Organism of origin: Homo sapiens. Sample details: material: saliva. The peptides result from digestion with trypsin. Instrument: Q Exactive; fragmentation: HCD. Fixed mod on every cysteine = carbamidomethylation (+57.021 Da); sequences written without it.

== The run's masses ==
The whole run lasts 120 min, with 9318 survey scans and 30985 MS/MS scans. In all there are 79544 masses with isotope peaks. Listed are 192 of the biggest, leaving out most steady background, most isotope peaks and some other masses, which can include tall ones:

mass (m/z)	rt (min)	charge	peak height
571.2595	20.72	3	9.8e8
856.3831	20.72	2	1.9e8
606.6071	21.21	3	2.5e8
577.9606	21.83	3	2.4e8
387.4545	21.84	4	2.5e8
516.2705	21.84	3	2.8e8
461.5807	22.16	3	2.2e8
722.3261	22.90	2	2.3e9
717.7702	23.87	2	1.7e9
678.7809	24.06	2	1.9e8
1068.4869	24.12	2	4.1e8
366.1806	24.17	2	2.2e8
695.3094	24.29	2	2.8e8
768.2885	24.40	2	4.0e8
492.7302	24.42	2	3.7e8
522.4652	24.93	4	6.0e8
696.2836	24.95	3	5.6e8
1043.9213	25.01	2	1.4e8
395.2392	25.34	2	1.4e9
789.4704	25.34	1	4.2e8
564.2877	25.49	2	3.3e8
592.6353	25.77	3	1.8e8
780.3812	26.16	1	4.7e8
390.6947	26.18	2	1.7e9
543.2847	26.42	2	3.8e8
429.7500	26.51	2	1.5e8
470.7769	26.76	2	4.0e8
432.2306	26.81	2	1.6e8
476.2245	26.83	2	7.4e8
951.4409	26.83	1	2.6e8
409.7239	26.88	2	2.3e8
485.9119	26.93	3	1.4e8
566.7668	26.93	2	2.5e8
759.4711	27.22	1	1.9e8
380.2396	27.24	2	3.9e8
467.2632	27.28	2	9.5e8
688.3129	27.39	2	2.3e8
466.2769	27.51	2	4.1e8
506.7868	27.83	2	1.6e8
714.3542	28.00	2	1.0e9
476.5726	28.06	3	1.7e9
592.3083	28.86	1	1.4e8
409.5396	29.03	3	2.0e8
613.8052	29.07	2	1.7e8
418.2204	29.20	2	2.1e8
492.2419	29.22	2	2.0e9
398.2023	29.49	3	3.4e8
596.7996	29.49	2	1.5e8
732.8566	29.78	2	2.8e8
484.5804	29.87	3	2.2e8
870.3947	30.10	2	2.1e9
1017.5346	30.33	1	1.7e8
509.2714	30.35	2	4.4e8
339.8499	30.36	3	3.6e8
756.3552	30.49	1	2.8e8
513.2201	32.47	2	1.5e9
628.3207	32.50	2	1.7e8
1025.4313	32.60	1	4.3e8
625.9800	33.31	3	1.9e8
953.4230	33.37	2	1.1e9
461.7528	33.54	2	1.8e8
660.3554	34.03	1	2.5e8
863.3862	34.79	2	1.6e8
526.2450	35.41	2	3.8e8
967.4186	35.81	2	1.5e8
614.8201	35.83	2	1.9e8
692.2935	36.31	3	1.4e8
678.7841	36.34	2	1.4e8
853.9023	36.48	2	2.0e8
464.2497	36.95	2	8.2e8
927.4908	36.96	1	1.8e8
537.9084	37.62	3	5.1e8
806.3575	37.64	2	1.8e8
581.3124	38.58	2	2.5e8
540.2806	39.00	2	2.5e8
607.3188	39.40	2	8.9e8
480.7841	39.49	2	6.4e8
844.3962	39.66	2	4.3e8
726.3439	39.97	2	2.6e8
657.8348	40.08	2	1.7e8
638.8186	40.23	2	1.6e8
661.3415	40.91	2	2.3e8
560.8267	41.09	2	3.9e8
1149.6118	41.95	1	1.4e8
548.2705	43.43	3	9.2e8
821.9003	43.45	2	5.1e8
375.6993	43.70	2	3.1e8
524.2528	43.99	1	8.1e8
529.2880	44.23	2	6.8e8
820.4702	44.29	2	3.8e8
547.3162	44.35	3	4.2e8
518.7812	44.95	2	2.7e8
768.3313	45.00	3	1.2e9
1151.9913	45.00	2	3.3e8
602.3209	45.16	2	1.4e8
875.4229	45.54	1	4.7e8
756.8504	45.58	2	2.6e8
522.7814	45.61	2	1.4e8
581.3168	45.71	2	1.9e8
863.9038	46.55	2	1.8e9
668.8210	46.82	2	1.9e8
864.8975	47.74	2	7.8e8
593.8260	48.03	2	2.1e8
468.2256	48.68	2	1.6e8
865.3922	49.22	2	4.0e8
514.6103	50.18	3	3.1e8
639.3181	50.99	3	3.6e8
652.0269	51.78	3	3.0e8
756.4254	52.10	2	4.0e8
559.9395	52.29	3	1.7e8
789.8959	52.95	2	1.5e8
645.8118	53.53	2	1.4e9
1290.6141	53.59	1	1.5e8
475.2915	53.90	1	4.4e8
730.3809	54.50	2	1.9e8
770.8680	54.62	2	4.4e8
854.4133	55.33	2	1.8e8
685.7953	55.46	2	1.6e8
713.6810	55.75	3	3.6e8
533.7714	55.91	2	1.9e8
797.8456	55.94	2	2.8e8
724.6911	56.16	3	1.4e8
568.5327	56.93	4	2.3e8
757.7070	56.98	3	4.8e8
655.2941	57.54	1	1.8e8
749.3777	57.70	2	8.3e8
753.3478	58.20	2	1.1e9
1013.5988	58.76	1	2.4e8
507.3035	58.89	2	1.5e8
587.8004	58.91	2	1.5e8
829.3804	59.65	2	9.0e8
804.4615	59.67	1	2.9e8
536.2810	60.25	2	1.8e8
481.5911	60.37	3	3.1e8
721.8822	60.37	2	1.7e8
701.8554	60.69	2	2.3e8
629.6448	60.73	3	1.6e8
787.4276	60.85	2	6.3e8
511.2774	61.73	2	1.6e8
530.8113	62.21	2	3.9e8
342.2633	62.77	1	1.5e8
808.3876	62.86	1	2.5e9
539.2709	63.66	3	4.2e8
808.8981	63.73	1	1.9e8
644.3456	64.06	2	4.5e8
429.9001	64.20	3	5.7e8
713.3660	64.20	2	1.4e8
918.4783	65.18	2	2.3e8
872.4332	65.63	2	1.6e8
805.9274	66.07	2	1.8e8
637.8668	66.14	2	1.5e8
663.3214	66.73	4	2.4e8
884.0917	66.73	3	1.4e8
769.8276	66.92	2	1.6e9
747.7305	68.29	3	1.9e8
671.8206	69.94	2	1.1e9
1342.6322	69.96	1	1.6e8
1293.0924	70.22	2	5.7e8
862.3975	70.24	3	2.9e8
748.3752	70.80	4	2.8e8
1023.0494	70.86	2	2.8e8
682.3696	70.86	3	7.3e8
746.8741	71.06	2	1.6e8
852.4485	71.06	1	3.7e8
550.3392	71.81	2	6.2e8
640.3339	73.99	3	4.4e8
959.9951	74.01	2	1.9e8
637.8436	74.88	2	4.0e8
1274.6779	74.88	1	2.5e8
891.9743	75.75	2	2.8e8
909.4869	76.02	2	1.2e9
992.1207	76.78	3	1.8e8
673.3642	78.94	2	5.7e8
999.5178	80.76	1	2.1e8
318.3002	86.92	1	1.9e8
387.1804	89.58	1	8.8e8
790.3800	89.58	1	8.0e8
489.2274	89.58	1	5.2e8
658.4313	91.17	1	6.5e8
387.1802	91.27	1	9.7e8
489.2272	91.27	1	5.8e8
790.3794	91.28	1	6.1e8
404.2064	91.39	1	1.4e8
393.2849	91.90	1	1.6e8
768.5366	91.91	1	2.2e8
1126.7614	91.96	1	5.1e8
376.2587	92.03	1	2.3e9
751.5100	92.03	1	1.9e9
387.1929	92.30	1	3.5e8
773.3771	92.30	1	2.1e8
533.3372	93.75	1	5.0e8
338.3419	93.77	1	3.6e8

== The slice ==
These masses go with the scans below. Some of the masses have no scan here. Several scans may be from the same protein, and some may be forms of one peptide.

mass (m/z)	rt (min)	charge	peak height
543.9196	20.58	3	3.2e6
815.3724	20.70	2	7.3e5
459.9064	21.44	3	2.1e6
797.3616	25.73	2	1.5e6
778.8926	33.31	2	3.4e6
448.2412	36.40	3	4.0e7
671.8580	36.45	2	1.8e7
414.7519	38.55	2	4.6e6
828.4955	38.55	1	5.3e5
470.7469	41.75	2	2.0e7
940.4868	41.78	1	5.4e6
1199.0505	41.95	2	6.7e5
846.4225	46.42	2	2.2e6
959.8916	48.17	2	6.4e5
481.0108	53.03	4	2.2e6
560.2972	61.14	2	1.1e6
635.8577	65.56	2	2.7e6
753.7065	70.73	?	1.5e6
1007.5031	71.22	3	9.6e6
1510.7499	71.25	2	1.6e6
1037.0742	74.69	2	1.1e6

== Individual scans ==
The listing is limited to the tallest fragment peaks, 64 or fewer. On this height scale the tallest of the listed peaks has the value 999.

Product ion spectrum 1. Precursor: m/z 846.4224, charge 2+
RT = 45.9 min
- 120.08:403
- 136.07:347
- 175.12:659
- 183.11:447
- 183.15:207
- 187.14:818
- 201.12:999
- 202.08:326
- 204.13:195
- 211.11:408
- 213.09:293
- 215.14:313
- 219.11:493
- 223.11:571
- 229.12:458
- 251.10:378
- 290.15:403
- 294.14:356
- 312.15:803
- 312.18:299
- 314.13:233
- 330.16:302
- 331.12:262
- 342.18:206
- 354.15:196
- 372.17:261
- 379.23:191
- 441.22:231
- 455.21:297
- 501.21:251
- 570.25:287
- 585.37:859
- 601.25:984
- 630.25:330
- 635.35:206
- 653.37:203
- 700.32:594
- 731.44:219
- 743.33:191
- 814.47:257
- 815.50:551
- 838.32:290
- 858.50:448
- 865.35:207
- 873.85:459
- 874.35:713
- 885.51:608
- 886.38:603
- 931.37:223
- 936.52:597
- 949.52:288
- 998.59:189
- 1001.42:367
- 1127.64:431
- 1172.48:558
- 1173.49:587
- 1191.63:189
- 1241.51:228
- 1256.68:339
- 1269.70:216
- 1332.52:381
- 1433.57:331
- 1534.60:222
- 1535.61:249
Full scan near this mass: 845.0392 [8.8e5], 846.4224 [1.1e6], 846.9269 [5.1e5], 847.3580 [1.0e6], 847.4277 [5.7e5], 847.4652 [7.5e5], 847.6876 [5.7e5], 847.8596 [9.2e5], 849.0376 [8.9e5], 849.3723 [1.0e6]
Annotation: 120.08: Imm-F, 175.12: y1+, 354.15: b3-H2O+, 372.17: b3+, 501.21: b4+, 630.25: b5+, 731.44: y7+, 743.33: b6+, 885.51: y9-CH4SO+, 949.52: y9+, 998.59: y10-CH4SO+, 1127.64: y11-CH4SO+, 1191.63: y11+, 1256.68: y12-CH4SO+
Peptide: FSHEEIAM[Oxidation]ATVTALR (0.90)
From: Fructose-bisphosphate aldolase A (ALDOA, P04075)

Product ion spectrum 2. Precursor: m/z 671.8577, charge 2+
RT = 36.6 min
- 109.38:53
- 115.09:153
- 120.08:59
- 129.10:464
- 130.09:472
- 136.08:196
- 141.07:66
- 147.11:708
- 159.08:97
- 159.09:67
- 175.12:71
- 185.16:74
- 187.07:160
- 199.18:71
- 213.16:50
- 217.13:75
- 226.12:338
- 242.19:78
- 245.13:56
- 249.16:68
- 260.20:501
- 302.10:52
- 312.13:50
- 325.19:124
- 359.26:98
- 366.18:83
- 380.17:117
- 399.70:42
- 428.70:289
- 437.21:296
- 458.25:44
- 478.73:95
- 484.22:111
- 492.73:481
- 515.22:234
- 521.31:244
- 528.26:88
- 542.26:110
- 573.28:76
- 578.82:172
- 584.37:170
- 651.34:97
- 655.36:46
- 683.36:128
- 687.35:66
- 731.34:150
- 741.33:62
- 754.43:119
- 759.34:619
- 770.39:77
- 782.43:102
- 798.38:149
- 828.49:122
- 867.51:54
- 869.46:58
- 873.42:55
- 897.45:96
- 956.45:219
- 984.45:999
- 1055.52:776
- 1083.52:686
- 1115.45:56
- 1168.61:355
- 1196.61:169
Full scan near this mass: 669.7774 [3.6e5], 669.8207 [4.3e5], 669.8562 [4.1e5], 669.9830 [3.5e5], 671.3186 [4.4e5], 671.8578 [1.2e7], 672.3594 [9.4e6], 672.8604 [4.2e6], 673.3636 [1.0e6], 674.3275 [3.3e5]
Annotation: 120.08: Imm-F, 129.10: y1-H2O+, 130.09: y1-NH3+, 147.11: y1+, 159.08: a2+, 185.16: internal VI-CO, 187.07: b2+, 213.16: internal VI, 217.13: internal PF-CO, 226.12: internal PQ, 242.19: y2-H2O+, 245.13: internal PF, 260.20: y2+, 302.10: b3+, 325.19: internal PQV, 359.26: y3+, 380.17: b7++, 428.70: b8++, 458.25: internal GRPF, 484.22: b9-NH3++, 492.73: b9++, 515.22: b5+, 521.31: y9++, 542.26: b10++, 578.82: y10++, 584.37: y5+, 731.34: a7+, 741.33: b7-H2O+, 759.34: b7+, 828.49: y7+, 956.45: a9+, 984.45: b9+, 1055.52: a10+, 1083.52: b10+, 1168.61: a11+, 1196.61: b11+
Peptide: ADDGRPFPQVIK (0.99)
From: Fructose-bisphosphate aldolase A (ALDOA, P04075)

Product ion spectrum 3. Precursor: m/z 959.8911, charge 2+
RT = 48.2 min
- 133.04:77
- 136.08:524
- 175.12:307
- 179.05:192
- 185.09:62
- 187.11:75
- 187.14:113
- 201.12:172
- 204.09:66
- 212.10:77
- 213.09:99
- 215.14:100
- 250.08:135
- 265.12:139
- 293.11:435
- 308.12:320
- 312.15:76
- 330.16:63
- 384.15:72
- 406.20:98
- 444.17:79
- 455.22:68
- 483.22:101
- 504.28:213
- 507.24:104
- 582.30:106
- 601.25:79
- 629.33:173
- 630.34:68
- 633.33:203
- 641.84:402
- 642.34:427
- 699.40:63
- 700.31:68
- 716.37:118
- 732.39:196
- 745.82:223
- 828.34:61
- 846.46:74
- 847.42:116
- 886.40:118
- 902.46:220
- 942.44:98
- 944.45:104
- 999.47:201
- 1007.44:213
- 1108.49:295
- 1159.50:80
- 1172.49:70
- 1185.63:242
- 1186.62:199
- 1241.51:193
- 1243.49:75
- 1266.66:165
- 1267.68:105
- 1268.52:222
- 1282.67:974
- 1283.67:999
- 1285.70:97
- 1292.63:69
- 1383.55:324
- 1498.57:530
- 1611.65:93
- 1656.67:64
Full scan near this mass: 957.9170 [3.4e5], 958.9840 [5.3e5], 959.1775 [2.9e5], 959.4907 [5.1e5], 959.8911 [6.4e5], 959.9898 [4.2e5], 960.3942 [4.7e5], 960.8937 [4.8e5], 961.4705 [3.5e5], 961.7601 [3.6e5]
Annotation: 133.04: Imm-C(cam), 136.08: Imm-Y, 175.12: y1+, 308.12: b3+, 330.16: internal VET, 504.28: y4+, 732.39: y6+, 847.42: y7+, 1007.44: y8+, 1108.49: y9+, 1268.52: y10+, 1383.55: y11+, 1498.57: y12+, 1611.65: y13+
Peptide: SGYLDDCTCDVETIDR (0.99)
From: ERO1-like protein alpha (ERO1A, Q96HE7)

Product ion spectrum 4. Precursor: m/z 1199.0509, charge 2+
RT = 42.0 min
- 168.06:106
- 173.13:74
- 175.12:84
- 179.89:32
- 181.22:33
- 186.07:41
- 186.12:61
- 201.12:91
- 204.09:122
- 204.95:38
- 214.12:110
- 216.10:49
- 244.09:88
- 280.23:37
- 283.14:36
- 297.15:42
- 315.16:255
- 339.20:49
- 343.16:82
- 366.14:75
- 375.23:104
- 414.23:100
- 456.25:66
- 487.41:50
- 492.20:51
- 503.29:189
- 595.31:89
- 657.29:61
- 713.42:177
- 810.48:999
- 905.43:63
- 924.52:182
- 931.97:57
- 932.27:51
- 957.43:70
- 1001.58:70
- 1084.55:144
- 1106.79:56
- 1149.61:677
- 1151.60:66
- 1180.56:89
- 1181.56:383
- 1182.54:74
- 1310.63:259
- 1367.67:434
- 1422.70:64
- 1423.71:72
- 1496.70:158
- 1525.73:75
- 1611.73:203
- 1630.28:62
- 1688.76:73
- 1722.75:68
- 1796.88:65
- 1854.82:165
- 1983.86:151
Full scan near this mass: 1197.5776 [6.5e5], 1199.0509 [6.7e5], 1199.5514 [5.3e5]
Annotation: 173.13: a2+, 175.12: y1+, 186.12: internal VN-CO, 201.12: b2+, 214.12: internal VN, 216.10: internal DQ-CO, 244.09: internal DQ, 297.15: b3-H2O+, 315.16: b3+, 343.16: internal NVE, 375.23: y3+, 414.23: b4+, 503.29: y4+, 713.42: y6+, 810.48: y7+, 924.52: y8+, 1084.55: y9+, 1310.63: y11+, 1367.67: y12+, 1496.70: y13+, 1611.73: y14+, 1722.75: y15-NH3+, 1854.82: y16+, 1983.86: y17+
Peptide: TVNVEDQDEGPECNPPIQTVR (0.99)
From: Desmocollin-2 (DSC2, Q02487)

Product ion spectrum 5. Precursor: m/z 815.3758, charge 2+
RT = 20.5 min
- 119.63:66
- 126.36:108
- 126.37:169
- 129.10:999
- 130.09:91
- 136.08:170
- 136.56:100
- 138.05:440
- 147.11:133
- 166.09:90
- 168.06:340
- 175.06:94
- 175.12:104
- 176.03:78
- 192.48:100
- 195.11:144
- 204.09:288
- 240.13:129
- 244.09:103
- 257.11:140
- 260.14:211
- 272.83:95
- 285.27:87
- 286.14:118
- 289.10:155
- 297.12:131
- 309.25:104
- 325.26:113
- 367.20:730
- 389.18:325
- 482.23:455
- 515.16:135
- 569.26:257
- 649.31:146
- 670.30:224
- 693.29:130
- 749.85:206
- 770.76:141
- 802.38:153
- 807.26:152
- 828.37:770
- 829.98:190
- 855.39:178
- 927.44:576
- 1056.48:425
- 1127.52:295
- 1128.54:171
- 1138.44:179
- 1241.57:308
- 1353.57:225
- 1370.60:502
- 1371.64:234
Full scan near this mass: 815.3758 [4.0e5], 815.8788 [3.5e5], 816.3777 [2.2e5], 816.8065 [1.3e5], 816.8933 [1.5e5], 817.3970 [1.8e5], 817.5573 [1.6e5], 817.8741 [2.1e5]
Annotation: 129.10: y1-H2O+, 130.09: y1-NH3+, 136.08: Imm-Y, 147.11: y1+, 244.09: internal EN, 260.14: b2+, 286.14: internal EVG, 367.20: y3+, 389.18: b3+, 482.23: y4+, 569.26: y5+, 670.30: y6+, 749.85: y14++, 802.38: b7+, 828.37: y8+, 927.44: y9+, 1056.48: y10+, 1127.52: y11+, 1241.57: y12+, 1353.57: y13-NH3+, 1370.60: y13+
Peptide: MKENAEVGTTSN[Deamidated]GYK (0.99)
From: Desmocollin-2 (DSC2, Q02487)

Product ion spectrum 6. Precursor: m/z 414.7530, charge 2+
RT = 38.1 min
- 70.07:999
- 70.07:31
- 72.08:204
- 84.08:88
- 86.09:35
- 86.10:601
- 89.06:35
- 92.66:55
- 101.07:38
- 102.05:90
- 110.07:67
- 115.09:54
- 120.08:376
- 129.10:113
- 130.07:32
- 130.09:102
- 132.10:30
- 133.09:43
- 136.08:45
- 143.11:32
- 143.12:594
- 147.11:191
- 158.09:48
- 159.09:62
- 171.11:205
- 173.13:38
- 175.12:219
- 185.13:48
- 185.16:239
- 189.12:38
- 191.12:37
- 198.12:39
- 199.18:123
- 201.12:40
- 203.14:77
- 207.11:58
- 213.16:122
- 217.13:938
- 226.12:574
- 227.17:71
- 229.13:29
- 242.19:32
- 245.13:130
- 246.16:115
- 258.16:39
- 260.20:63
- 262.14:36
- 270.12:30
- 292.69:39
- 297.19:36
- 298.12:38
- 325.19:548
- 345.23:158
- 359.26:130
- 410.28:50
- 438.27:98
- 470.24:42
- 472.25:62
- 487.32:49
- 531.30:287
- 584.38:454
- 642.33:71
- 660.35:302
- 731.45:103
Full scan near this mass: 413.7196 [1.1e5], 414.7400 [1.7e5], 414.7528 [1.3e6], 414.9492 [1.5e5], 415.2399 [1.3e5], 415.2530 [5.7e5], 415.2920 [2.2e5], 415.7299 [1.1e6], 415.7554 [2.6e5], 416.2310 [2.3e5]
Against scan 2, the neutral mass is about 514.21 Da lighter. The peaks in common include that scan's y1+, y2+, y3+ and y5+. Moved by the same mass: scan 2's b7+ to 245.13 (b2+ here), b9+ to 470.24 (b4+ here).
Annotation: 70.07: Imm-P, 72.08: Imm-V, 84.08: Imm-K-NH3, 86.10: Imm-L/I, 101.07: Imm-Q, 120.08: Imm-F, 129.10: y1-H2O+, 130.09: y1-NH3+, 147.11: y1+, 185.16: internal VI-CO, 198.12: internal PQ-CO, 213.16: internal VI, 217.13: a2+, 226.12: internal PQ, 242.19: y2-H2O+, 245.13: b2+, 260.20: y2+, 292.69: y5++, 325.19: internal PQV, 359.26: y3+, 438.27: internal PQVI, 470.24: b4+, 472.25: internal FPQV, 487.32: y4+, 584.38: y5+, 731.45: y6+
Peptide: PFPQVIK (0.99)
From: Fructose-bisphosphate aldolase A (ALDOA, P04075)

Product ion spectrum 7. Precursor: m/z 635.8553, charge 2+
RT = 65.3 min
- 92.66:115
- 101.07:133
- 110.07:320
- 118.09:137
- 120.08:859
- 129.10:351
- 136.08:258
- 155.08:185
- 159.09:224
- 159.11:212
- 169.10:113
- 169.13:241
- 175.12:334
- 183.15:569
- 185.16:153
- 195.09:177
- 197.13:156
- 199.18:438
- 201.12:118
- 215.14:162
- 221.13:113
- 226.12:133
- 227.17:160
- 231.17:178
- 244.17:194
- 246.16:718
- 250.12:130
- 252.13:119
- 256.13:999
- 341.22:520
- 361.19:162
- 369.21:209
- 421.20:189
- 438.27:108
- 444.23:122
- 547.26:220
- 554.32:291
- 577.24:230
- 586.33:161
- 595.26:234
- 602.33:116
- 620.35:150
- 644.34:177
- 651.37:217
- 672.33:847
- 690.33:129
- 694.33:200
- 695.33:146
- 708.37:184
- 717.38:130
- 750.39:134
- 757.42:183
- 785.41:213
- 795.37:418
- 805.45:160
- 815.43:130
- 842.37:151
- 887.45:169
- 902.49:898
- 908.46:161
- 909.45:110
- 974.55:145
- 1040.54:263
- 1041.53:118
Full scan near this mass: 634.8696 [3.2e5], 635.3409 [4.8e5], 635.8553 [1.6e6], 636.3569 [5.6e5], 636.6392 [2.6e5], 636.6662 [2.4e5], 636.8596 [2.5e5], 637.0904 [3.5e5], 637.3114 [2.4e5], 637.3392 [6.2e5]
Annotation: 118.09: y1+, 231.17: y2+, 252.13: internal PPG, 256.13: b3+, 341.22: a4+, 369.21: b4+, 421.20: internal PPPE, 554.32: y5+, 602.33: b7-H2O+, 620.35: b7+, 651.37: y6+, 717.38: b8+, 805.45: y8+, 902.49: y9+, 1040.54: b11+
Peptide: TGPLPPGPPPEIV (0.99)
From: Prostaglandin reductase 1 (PTGR1, Q14914)

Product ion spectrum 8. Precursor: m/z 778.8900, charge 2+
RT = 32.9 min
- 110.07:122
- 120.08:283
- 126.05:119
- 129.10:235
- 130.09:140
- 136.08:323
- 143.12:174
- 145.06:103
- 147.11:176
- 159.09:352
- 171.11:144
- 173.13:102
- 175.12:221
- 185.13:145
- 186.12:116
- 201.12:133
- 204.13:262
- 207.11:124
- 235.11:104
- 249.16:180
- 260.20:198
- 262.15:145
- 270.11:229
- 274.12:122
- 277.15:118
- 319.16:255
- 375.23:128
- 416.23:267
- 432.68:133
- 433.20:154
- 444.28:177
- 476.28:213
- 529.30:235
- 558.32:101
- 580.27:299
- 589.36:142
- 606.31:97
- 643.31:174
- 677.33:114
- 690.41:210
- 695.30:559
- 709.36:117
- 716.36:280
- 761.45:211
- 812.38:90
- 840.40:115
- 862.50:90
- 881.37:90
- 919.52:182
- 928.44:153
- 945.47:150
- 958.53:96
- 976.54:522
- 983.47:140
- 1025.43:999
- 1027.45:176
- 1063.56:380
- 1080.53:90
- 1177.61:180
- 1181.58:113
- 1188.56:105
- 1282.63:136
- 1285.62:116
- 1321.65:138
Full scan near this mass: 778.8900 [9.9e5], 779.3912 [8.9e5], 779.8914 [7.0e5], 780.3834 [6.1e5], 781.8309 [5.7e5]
Annotation: 110.07: Imm-H, 129.10: y1-H2O+, 130.09: y1-NH3+, 147.11: y1+, 159.09: Imm-W, 185.13: b2+, 186.12: y2-H2O+, 204.13: y2+, 319.16: y3+, 606.31: y6+, 643.31: y12++, 677.33: b13++, 928.44: y9-NH3+, 945.47: y9+, 1188.56: y11+, 1285.62: y12+
Peptide: LASPGWTTHSISDGK (0.99)
From: Prostaglandin reductase 1 (PTGR1, Q14914)

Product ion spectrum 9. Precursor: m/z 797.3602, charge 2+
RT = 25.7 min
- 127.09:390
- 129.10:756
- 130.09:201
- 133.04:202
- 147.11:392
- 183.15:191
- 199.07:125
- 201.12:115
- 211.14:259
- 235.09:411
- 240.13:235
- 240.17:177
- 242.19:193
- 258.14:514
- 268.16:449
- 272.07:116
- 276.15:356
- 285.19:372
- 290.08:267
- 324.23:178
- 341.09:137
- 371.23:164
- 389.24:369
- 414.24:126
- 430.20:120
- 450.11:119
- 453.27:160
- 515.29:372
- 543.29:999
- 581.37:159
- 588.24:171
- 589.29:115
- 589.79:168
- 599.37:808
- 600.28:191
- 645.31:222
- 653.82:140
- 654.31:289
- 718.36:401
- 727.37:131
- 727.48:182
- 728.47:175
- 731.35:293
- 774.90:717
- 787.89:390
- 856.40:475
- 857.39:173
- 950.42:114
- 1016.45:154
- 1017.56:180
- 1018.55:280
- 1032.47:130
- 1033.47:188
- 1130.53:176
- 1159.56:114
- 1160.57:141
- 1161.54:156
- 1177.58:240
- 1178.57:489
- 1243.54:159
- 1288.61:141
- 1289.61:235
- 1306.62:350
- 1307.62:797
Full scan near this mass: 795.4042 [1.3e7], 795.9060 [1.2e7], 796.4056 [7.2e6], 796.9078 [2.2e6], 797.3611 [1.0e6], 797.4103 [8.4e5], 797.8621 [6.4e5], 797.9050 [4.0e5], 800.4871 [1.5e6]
Annotation: 133.04: Imm-C(cam), 235.09: y2+, 430.20: b4+, 515.29: a5+, 543.29: b5+, 727.37: b7+, 1016.45: b9+, 1243.54: b11-NH3+
Peptide: RSEGLPSECR[Deamidated]SVTD (0.25); else another sequence or form (0.75)
From: Homeodomain-only protein (HOPX, Q9BPY8), if the peptide is right

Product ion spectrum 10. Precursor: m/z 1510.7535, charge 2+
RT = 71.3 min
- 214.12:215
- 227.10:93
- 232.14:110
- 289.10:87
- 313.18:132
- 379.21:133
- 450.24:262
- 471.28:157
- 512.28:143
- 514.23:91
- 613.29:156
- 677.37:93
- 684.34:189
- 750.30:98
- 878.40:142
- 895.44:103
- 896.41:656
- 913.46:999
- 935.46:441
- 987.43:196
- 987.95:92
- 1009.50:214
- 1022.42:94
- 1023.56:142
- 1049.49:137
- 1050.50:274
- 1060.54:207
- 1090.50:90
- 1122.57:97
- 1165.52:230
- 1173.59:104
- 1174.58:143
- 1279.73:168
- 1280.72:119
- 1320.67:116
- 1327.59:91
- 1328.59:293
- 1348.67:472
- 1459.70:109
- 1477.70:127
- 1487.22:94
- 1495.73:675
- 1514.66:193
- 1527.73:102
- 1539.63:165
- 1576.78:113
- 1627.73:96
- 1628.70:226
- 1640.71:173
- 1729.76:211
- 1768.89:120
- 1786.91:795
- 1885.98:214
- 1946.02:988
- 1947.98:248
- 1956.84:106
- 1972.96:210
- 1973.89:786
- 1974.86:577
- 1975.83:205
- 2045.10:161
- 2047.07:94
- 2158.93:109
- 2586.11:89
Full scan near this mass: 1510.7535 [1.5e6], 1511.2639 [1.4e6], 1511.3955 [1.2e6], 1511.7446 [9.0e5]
Annotation: 512.28: y4+, 684.34: y6+, 878.40: y8-H2O+, 896.41: y8+, 1009.50: y9+, 1022.42: b9+, 1122.57: y10+, 1348.67: y12+, 1459.70: y13-H2O+, 1477.70: y13+, 1576.78: y14+, 1768.89: y16-H2O+, 1786.91: y16+, 1885.98: y17+
Peptide: YASICQQNGIVPIVEPEILPDGDHDLK (0.90)
From: Fructose-bisphosphate aldolase A (ALDOA, P04075) (or a close relative)

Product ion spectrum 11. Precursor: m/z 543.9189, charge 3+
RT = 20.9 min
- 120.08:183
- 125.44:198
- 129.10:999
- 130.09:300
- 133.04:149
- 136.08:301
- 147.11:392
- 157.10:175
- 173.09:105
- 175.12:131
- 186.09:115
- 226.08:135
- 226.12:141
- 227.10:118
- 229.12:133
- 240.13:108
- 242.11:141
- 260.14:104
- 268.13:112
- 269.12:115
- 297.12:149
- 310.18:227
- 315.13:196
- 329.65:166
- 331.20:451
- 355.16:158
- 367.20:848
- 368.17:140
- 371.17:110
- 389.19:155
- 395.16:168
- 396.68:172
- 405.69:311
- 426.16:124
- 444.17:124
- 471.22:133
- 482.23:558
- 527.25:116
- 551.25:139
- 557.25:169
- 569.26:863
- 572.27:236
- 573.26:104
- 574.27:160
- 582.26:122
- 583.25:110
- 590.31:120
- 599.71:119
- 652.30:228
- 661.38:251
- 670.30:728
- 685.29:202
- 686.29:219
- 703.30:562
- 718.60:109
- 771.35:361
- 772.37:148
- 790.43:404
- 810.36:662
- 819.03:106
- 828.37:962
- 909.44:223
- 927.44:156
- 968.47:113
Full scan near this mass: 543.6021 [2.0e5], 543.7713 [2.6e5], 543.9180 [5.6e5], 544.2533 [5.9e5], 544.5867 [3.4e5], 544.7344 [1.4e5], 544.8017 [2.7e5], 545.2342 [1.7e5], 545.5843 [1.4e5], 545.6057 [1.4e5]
The same neutral mass as scan 5, in a different charge state and at about the same time. Recurring here: scan 5's b3+, y1+, y3+, y4+, y5+, y6+, y8+ and y9+.
Annotation: 129.10: y1-H2O+, 130.09: y1-NH3+, 136.08: Imm-Y, 147.11: y1+, 157.10: internal VG, 186.09: internal NA, 229.12: internal EV, 260.14: b2+, 297.12: internal ENA-H2O, 310.18: y2+, 315.13: internal ENA, 367.20: y3+, 389.19: b3+, 405.69: y8-H2O++, 444.17: internal ENAE, 482.23: y4+, 551.25: y5-H2O+, 569.26: y5+, 574.27: b5+, 652.30: y6-H2O+, 670.30: y6+, 685.29: b6-H2O+, 686.29: b6-NH3+, 703.30: b6+, 771.35: y7+, 810.36: y8-H2O+, 828.37: y8+, 909.44: y9-H2O+, 927.44: y9+
Peptide: MKENAEVGTTSN[Deamidated]GYK (0.99)
From: Desmocollin-2 (DSC2, Q02487)

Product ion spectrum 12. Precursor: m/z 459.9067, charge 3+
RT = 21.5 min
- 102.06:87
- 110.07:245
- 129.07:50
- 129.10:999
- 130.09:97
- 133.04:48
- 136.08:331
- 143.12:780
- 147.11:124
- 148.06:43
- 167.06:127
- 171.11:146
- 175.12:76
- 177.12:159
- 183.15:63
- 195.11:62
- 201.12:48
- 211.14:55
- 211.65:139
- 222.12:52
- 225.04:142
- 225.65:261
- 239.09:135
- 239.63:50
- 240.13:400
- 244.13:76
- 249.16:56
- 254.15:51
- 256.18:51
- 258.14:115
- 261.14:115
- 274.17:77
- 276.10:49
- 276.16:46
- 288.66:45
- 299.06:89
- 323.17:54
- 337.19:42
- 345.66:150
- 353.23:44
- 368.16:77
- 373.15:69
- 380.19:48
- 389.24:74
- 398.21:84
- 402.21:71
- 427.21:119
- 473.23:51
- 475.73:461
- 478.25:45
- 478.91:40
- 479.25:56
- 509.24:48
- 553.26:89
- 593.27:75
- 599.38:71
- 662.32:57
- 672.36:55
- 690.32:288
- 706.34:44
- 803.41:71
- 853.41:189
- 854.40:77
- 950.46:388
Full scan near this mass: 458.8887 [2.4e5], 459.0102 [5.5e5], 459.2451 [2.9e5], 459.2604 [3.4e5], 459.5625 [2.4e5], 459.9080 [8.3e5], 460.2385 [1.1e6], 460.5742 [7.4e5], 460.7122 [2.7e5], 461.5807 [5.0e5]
Annotation: 102.06: Imm-E, 110.07: Imm-H, 143.12: a2+, 148.06: y1+, 171.11: b2+, 254.15: b5-H2O++, 261.14: y2+, 323.17: internal PPQ, 368.16: internal TEH, 380.19: y3-H2O+, 398.21: y3+, 427.21: y7++, 475.73: y8++, 509.24: y4-H2O+, 553.26: internal PPQTE, 593.27: internal PQTEH, 690.32: internal PPQTEH, 853.41: y7+, 950.46: y8+
Peptide: AVEKPPQTEHIE (0.99)
From: Liver carboxylesterase 1 (CES1, P23141)

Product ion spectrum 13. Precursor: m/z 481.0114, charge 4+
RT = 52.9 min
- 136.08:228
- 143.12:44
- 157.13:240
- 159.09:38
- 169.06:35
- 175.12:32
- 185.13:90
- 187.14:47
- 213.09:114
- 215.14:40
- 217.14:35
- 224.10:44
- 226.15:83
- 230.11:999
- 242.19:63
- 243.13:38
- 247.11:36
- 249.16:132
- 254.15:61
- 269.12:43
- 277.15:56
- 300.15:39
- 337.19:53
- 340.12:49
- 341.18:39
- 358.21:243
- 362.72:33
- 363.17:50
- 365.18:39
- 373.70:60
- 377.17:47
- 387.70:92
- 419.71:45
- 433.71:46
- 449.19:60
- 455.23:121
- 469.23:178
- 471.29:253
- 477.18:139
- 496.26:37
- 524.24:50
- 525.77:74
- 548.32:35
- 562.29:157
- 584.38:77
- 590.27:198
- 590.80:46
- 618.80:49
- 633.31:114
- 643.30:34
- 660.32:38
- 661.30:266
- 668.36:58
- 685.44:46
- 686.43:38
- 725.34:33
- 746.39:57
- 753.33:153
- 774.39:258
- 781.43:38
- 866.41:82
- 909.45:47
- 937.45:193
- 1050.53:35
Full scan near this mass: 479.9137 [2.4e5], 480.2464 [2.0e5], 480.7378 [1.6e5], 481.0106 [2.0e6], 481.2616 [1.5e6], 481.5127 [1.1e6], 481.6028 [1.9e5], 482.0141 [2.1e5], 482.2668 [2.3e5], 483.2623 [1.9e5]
Annotation: 136.08: Imm-Y, 157.13: a2+, 185.13: b2+, 187.14: internal TL-CO, 213.09: y2-NH3+, 215.14: internal TL, 226.15: internal KP, 230.11: y2+, 242.19: internal LK, 243.13: internal LE, 249.16: internal IY-CO, 254.15: b3-H2O+, 277.15: internal IY, 300.15: internal LEG, 340.12: internal SDH, 341.18: y3-NH3+, 358.21: y3+, 362.72: y7-H2O++, 387.70: b7++, 469.23: b8++, 471.29: y4+, 477.18: internal SDHH, 524.24: b5+, 525.77: b9++, 584.38: y5+, 618.80: b11++, 633.31: a6+, 643.30: b6-H2O+, 660.32: b12-H2O++, 661.30: b6+, 746.39: a7+, 774.39: b7+, 937.45: b8+, 1050.53: b9+
Peptide: ALSDHHIYLEGTLLKPN (0.99)
From: Fructose-bisphosphate aldolase A (ALDOA, P04075)

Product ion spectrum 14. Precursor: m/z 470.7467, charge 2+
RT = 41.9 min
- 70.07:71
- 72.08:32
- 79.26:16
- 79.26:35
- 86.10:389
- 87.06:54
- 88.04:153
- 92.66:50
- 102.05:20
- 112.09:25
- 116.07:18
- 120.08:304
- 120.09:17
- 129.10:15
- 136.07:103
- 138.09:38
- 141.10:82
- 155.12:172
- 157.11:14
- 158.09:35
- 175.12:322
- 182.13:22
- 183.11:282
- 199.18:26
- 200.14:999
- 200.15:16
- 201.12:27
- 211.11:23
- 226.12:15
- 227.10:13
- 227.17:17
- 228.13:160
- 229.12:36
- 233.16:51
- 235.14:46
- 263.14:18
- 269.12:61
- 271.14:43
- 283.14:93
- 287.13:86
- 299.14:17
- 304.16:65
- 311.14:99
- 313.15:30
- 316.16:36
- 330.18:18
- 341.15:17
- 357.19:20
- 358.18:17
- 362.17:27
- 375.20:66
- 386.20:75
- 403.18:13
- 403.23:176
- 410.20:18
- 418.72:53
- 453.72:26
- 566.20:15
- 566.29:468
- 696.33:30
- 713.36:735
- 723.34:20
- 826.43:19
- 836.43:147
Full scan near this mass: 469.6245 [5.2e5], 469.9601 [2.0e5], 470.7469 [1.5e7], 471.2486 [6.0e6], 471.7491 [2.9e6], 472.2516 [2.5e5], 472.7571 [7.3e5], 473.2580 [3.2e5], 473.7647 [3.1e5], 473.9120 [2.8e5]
Annotation: 72.08: Imm-V, 86.10: Imm-L/I, 87.06: a1+, 102.05: Imm-E, 112.09: Imm-R-NH3, 120.08: Imm-F, 136.07: Imm-Y, 157.11: y1-H2O+, 158.09: y1-NH3+, 175.12: y1+, 200.14: a2+, 201.12: internal VE-CO, 211.11: b2-NH3+, 228.13: b2+, 229.12: internal VE, 235.14: internal YV-CO, 263.14: internal YV, 283.14: internal FY-CO, 287.13: y2-NH3+, 304.16: y2+, 311.14: internal FY, 358.18: b3-NH3+, 375.20: b3+, 386.20: y3-NH3+, 403.23: y3+, 410.20: internal FYV, 566.29: y4+, 696.33: y5-NH3+, 713.36: y5+
Peptide: NLFYVER (0.99)
From: Desmocollin-2 (DSC2, Q02487)

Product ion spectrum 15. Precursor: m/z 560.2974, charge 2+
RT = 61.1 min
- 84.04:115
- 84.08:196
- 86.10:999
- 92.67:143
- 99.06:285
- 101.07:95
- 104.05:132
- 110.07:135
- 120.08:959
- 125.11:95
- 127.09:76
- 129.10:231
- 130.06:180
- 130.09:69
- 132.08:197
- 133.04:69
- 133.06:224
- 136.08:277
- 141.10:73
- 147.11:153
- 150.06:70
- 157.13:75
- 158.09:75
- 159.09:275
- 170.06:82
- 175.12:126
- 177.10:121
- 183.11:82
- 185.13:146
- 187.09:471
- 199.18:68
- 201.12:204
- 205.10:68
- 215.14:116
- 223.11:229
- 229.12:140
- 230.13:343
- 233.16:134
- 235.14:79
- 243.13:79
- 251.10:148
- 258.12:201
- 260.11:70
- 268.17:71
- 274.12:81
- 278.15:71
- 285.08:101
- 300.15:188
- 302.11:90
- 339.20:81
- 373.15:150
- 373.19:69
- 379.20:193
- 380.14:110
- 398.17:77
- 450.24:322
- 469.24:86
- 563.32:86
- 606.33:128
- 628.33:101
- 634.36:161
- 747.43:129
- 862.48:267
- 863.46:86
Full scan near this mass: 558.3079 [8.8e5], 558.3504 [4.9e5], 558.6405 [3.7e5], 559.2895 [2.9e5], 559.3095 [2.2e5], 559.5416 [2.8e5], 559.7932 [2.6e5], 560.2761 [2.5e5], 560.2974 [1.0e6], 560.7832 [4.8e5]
Annotation: 84.08: Imm-K-NH3, 86.10: Imm-L/I, 104.05: Imm-M, 129.10: y1-H2O+, 130.09: y1-NH3+, 147.11: y1+, 159.09: Imm-W, 230.13: a2+, 258.12: b2+, 278.15: y2+, 300.15: internal DIA, 373.15: b3+, 379.20: y3+, 450.24: y4+, 563.32: y5+, 634.36: y6+, 747.43: y7+, 862.48: y8+
Peptide: AWDIAIATMK (0.99)
From: Peptidyl-prolyl cis-trans isomerase FKBP4 (FKBP4, Q02790)

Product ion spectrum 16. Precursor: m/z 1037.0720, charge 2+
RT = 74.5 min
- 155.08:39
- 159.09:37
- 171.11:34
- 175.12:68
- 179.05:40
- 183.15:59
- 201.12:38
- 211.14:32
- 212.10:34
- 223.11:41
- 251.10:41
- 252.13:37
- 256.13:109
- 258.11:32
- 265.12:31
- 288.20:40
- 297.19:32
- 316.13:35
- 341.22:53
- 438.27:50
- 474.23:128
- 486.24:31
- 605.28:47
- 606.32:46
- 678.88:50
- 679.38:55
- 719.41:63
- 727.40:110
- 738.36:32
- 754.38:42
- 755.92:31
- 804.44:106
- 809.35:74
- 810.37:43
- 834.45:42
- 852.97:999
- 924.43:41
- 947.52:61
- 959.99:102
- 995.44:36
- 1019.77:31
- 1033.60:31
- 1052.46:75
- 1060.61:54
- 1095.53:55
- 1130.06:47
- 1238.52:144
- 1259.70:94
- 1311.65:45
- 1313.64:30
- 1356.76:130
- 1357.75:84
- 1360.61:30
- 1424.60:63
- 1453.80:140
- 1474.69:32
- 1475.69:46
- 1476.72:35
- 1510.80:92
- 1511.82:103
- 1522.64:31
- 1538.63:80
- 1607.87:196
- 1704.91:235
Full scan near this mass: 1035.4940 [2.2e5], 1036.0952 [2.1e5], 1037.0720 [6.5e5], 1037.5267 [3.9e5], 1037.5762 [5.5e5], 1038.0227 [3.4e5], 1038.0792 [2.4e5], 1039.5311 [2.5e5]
Compared with scan 7, the neutral mass is about 802.43 Da heavier. Recurring here: that scan's b3+. Shifted by that mass: that scan's y2+ to 1033.60 (y8+ here), y5+ to 1356.76 (y11+ here), y6+ to 1453.80 (y12+ here), y8+ to 1607.87 (y14+ here), y9+ to 1704.91 (y15+ here).
Annotation: 155.08: internal GP, 175.12: y1+, 183.15: internal PL-CO, 211.14: internal PL, 252.13: internal PPG, 256.13: b3+, 258.11: internal QE, 288.20: y2+, 678.88: y11++, 679.38: y11++ isotope, 727.40: y12++, 755.92: y13++, 804.44: y14++, 852.97: y15++, 1033.60: y8+, 1259.70: y10+, 1356.76: y11+, 1453.80: y12+, 1510.80: y13+, 1607.87: y14+, 1704.91: y15+
Peptide: TGPLPPGPPPEIVIYQELR (0.99)
From: Prostaglandin reductase 1 (PTGR1, Q14914)

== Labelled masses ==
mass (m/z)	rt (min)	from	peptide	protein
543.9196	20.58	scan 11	MKENAEVGTTSN[Deamidated]GYK	DSC2
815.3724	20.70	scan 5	MKENAEVGTTSN[Deamidated]GYK	DSC2
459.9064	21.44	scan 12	AVEKPPQTEHIE	CES1
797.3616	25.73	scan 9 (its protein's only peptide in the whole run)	RSEGLPSECR[Deamidated]SVTD (only a guess)	HOPX, if the peptide is right (rests on one peptide)
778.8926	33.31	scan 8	LASPGWTTHSISDGK	PTGR1
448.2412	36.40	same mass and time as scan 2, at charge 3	ADDGRPFPQVIK	ALDOA
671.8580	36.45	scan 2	ADDGRPFPQVIK	ALDOA
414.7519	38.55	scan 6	PFPQVIK	ALDOA
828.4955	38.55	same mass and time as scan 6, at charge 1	PFPQVIK	ALDOA
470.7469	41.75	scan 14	NLFYVER	DSC2
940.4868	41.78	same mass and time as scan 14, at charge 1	NLFYVER	DSC2
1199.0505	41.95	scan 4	TVNVEDQDEGPECNPPIQTVR	DSC2
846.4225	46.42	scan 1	FSHEEIAM[Oxidation]ATVTALR	ALDOA
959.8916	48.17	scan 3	SGYLDDCTCDVETIDR	ERO1A
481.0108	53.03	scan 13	ALSDHHIYLEGTLLKPN	ALDOA
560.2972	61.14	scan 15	AWDIAIATMK	FKBP4
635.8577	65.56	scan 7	TGPLPPGPPPEIV	PTGR1
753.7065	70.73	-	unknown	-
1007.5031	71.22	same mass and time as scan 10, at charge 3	YASICQQNGIVPIVEPEILPDGDHDLK	ALDOA (or a close relative)
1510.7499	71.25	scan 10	YASICQQNGIVPIVEPEILPDGDHDLK	ALDOA (or a close relative)
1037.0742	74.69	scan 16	TGPLPPGPPPEIVIYQELR	PTGR1

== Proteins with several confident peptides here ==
- Scans 1, 2, 6, 10 and 13: 5 peptides of Fructose-bisphosphate aldolase A (ALDOA, P04075). These scans cover residues 88-99, 174-200, 216-232 and 244-258 of its 364 residues. 1 of the peptides could also come from a close relative.
- Scans 4, 5, 11 and 14: 3 peptides of Desmocollin-2 (DSC2, Q02487). These scans cover residues 184-190 and 459-494 of its 901 residues.
- Scans 7, 8 and 16: 3 peptides of Prostaglandin reductase 1 (PTGR1, Q14914). These scans cover residues 86-100 and 248-266 of its 329 residues.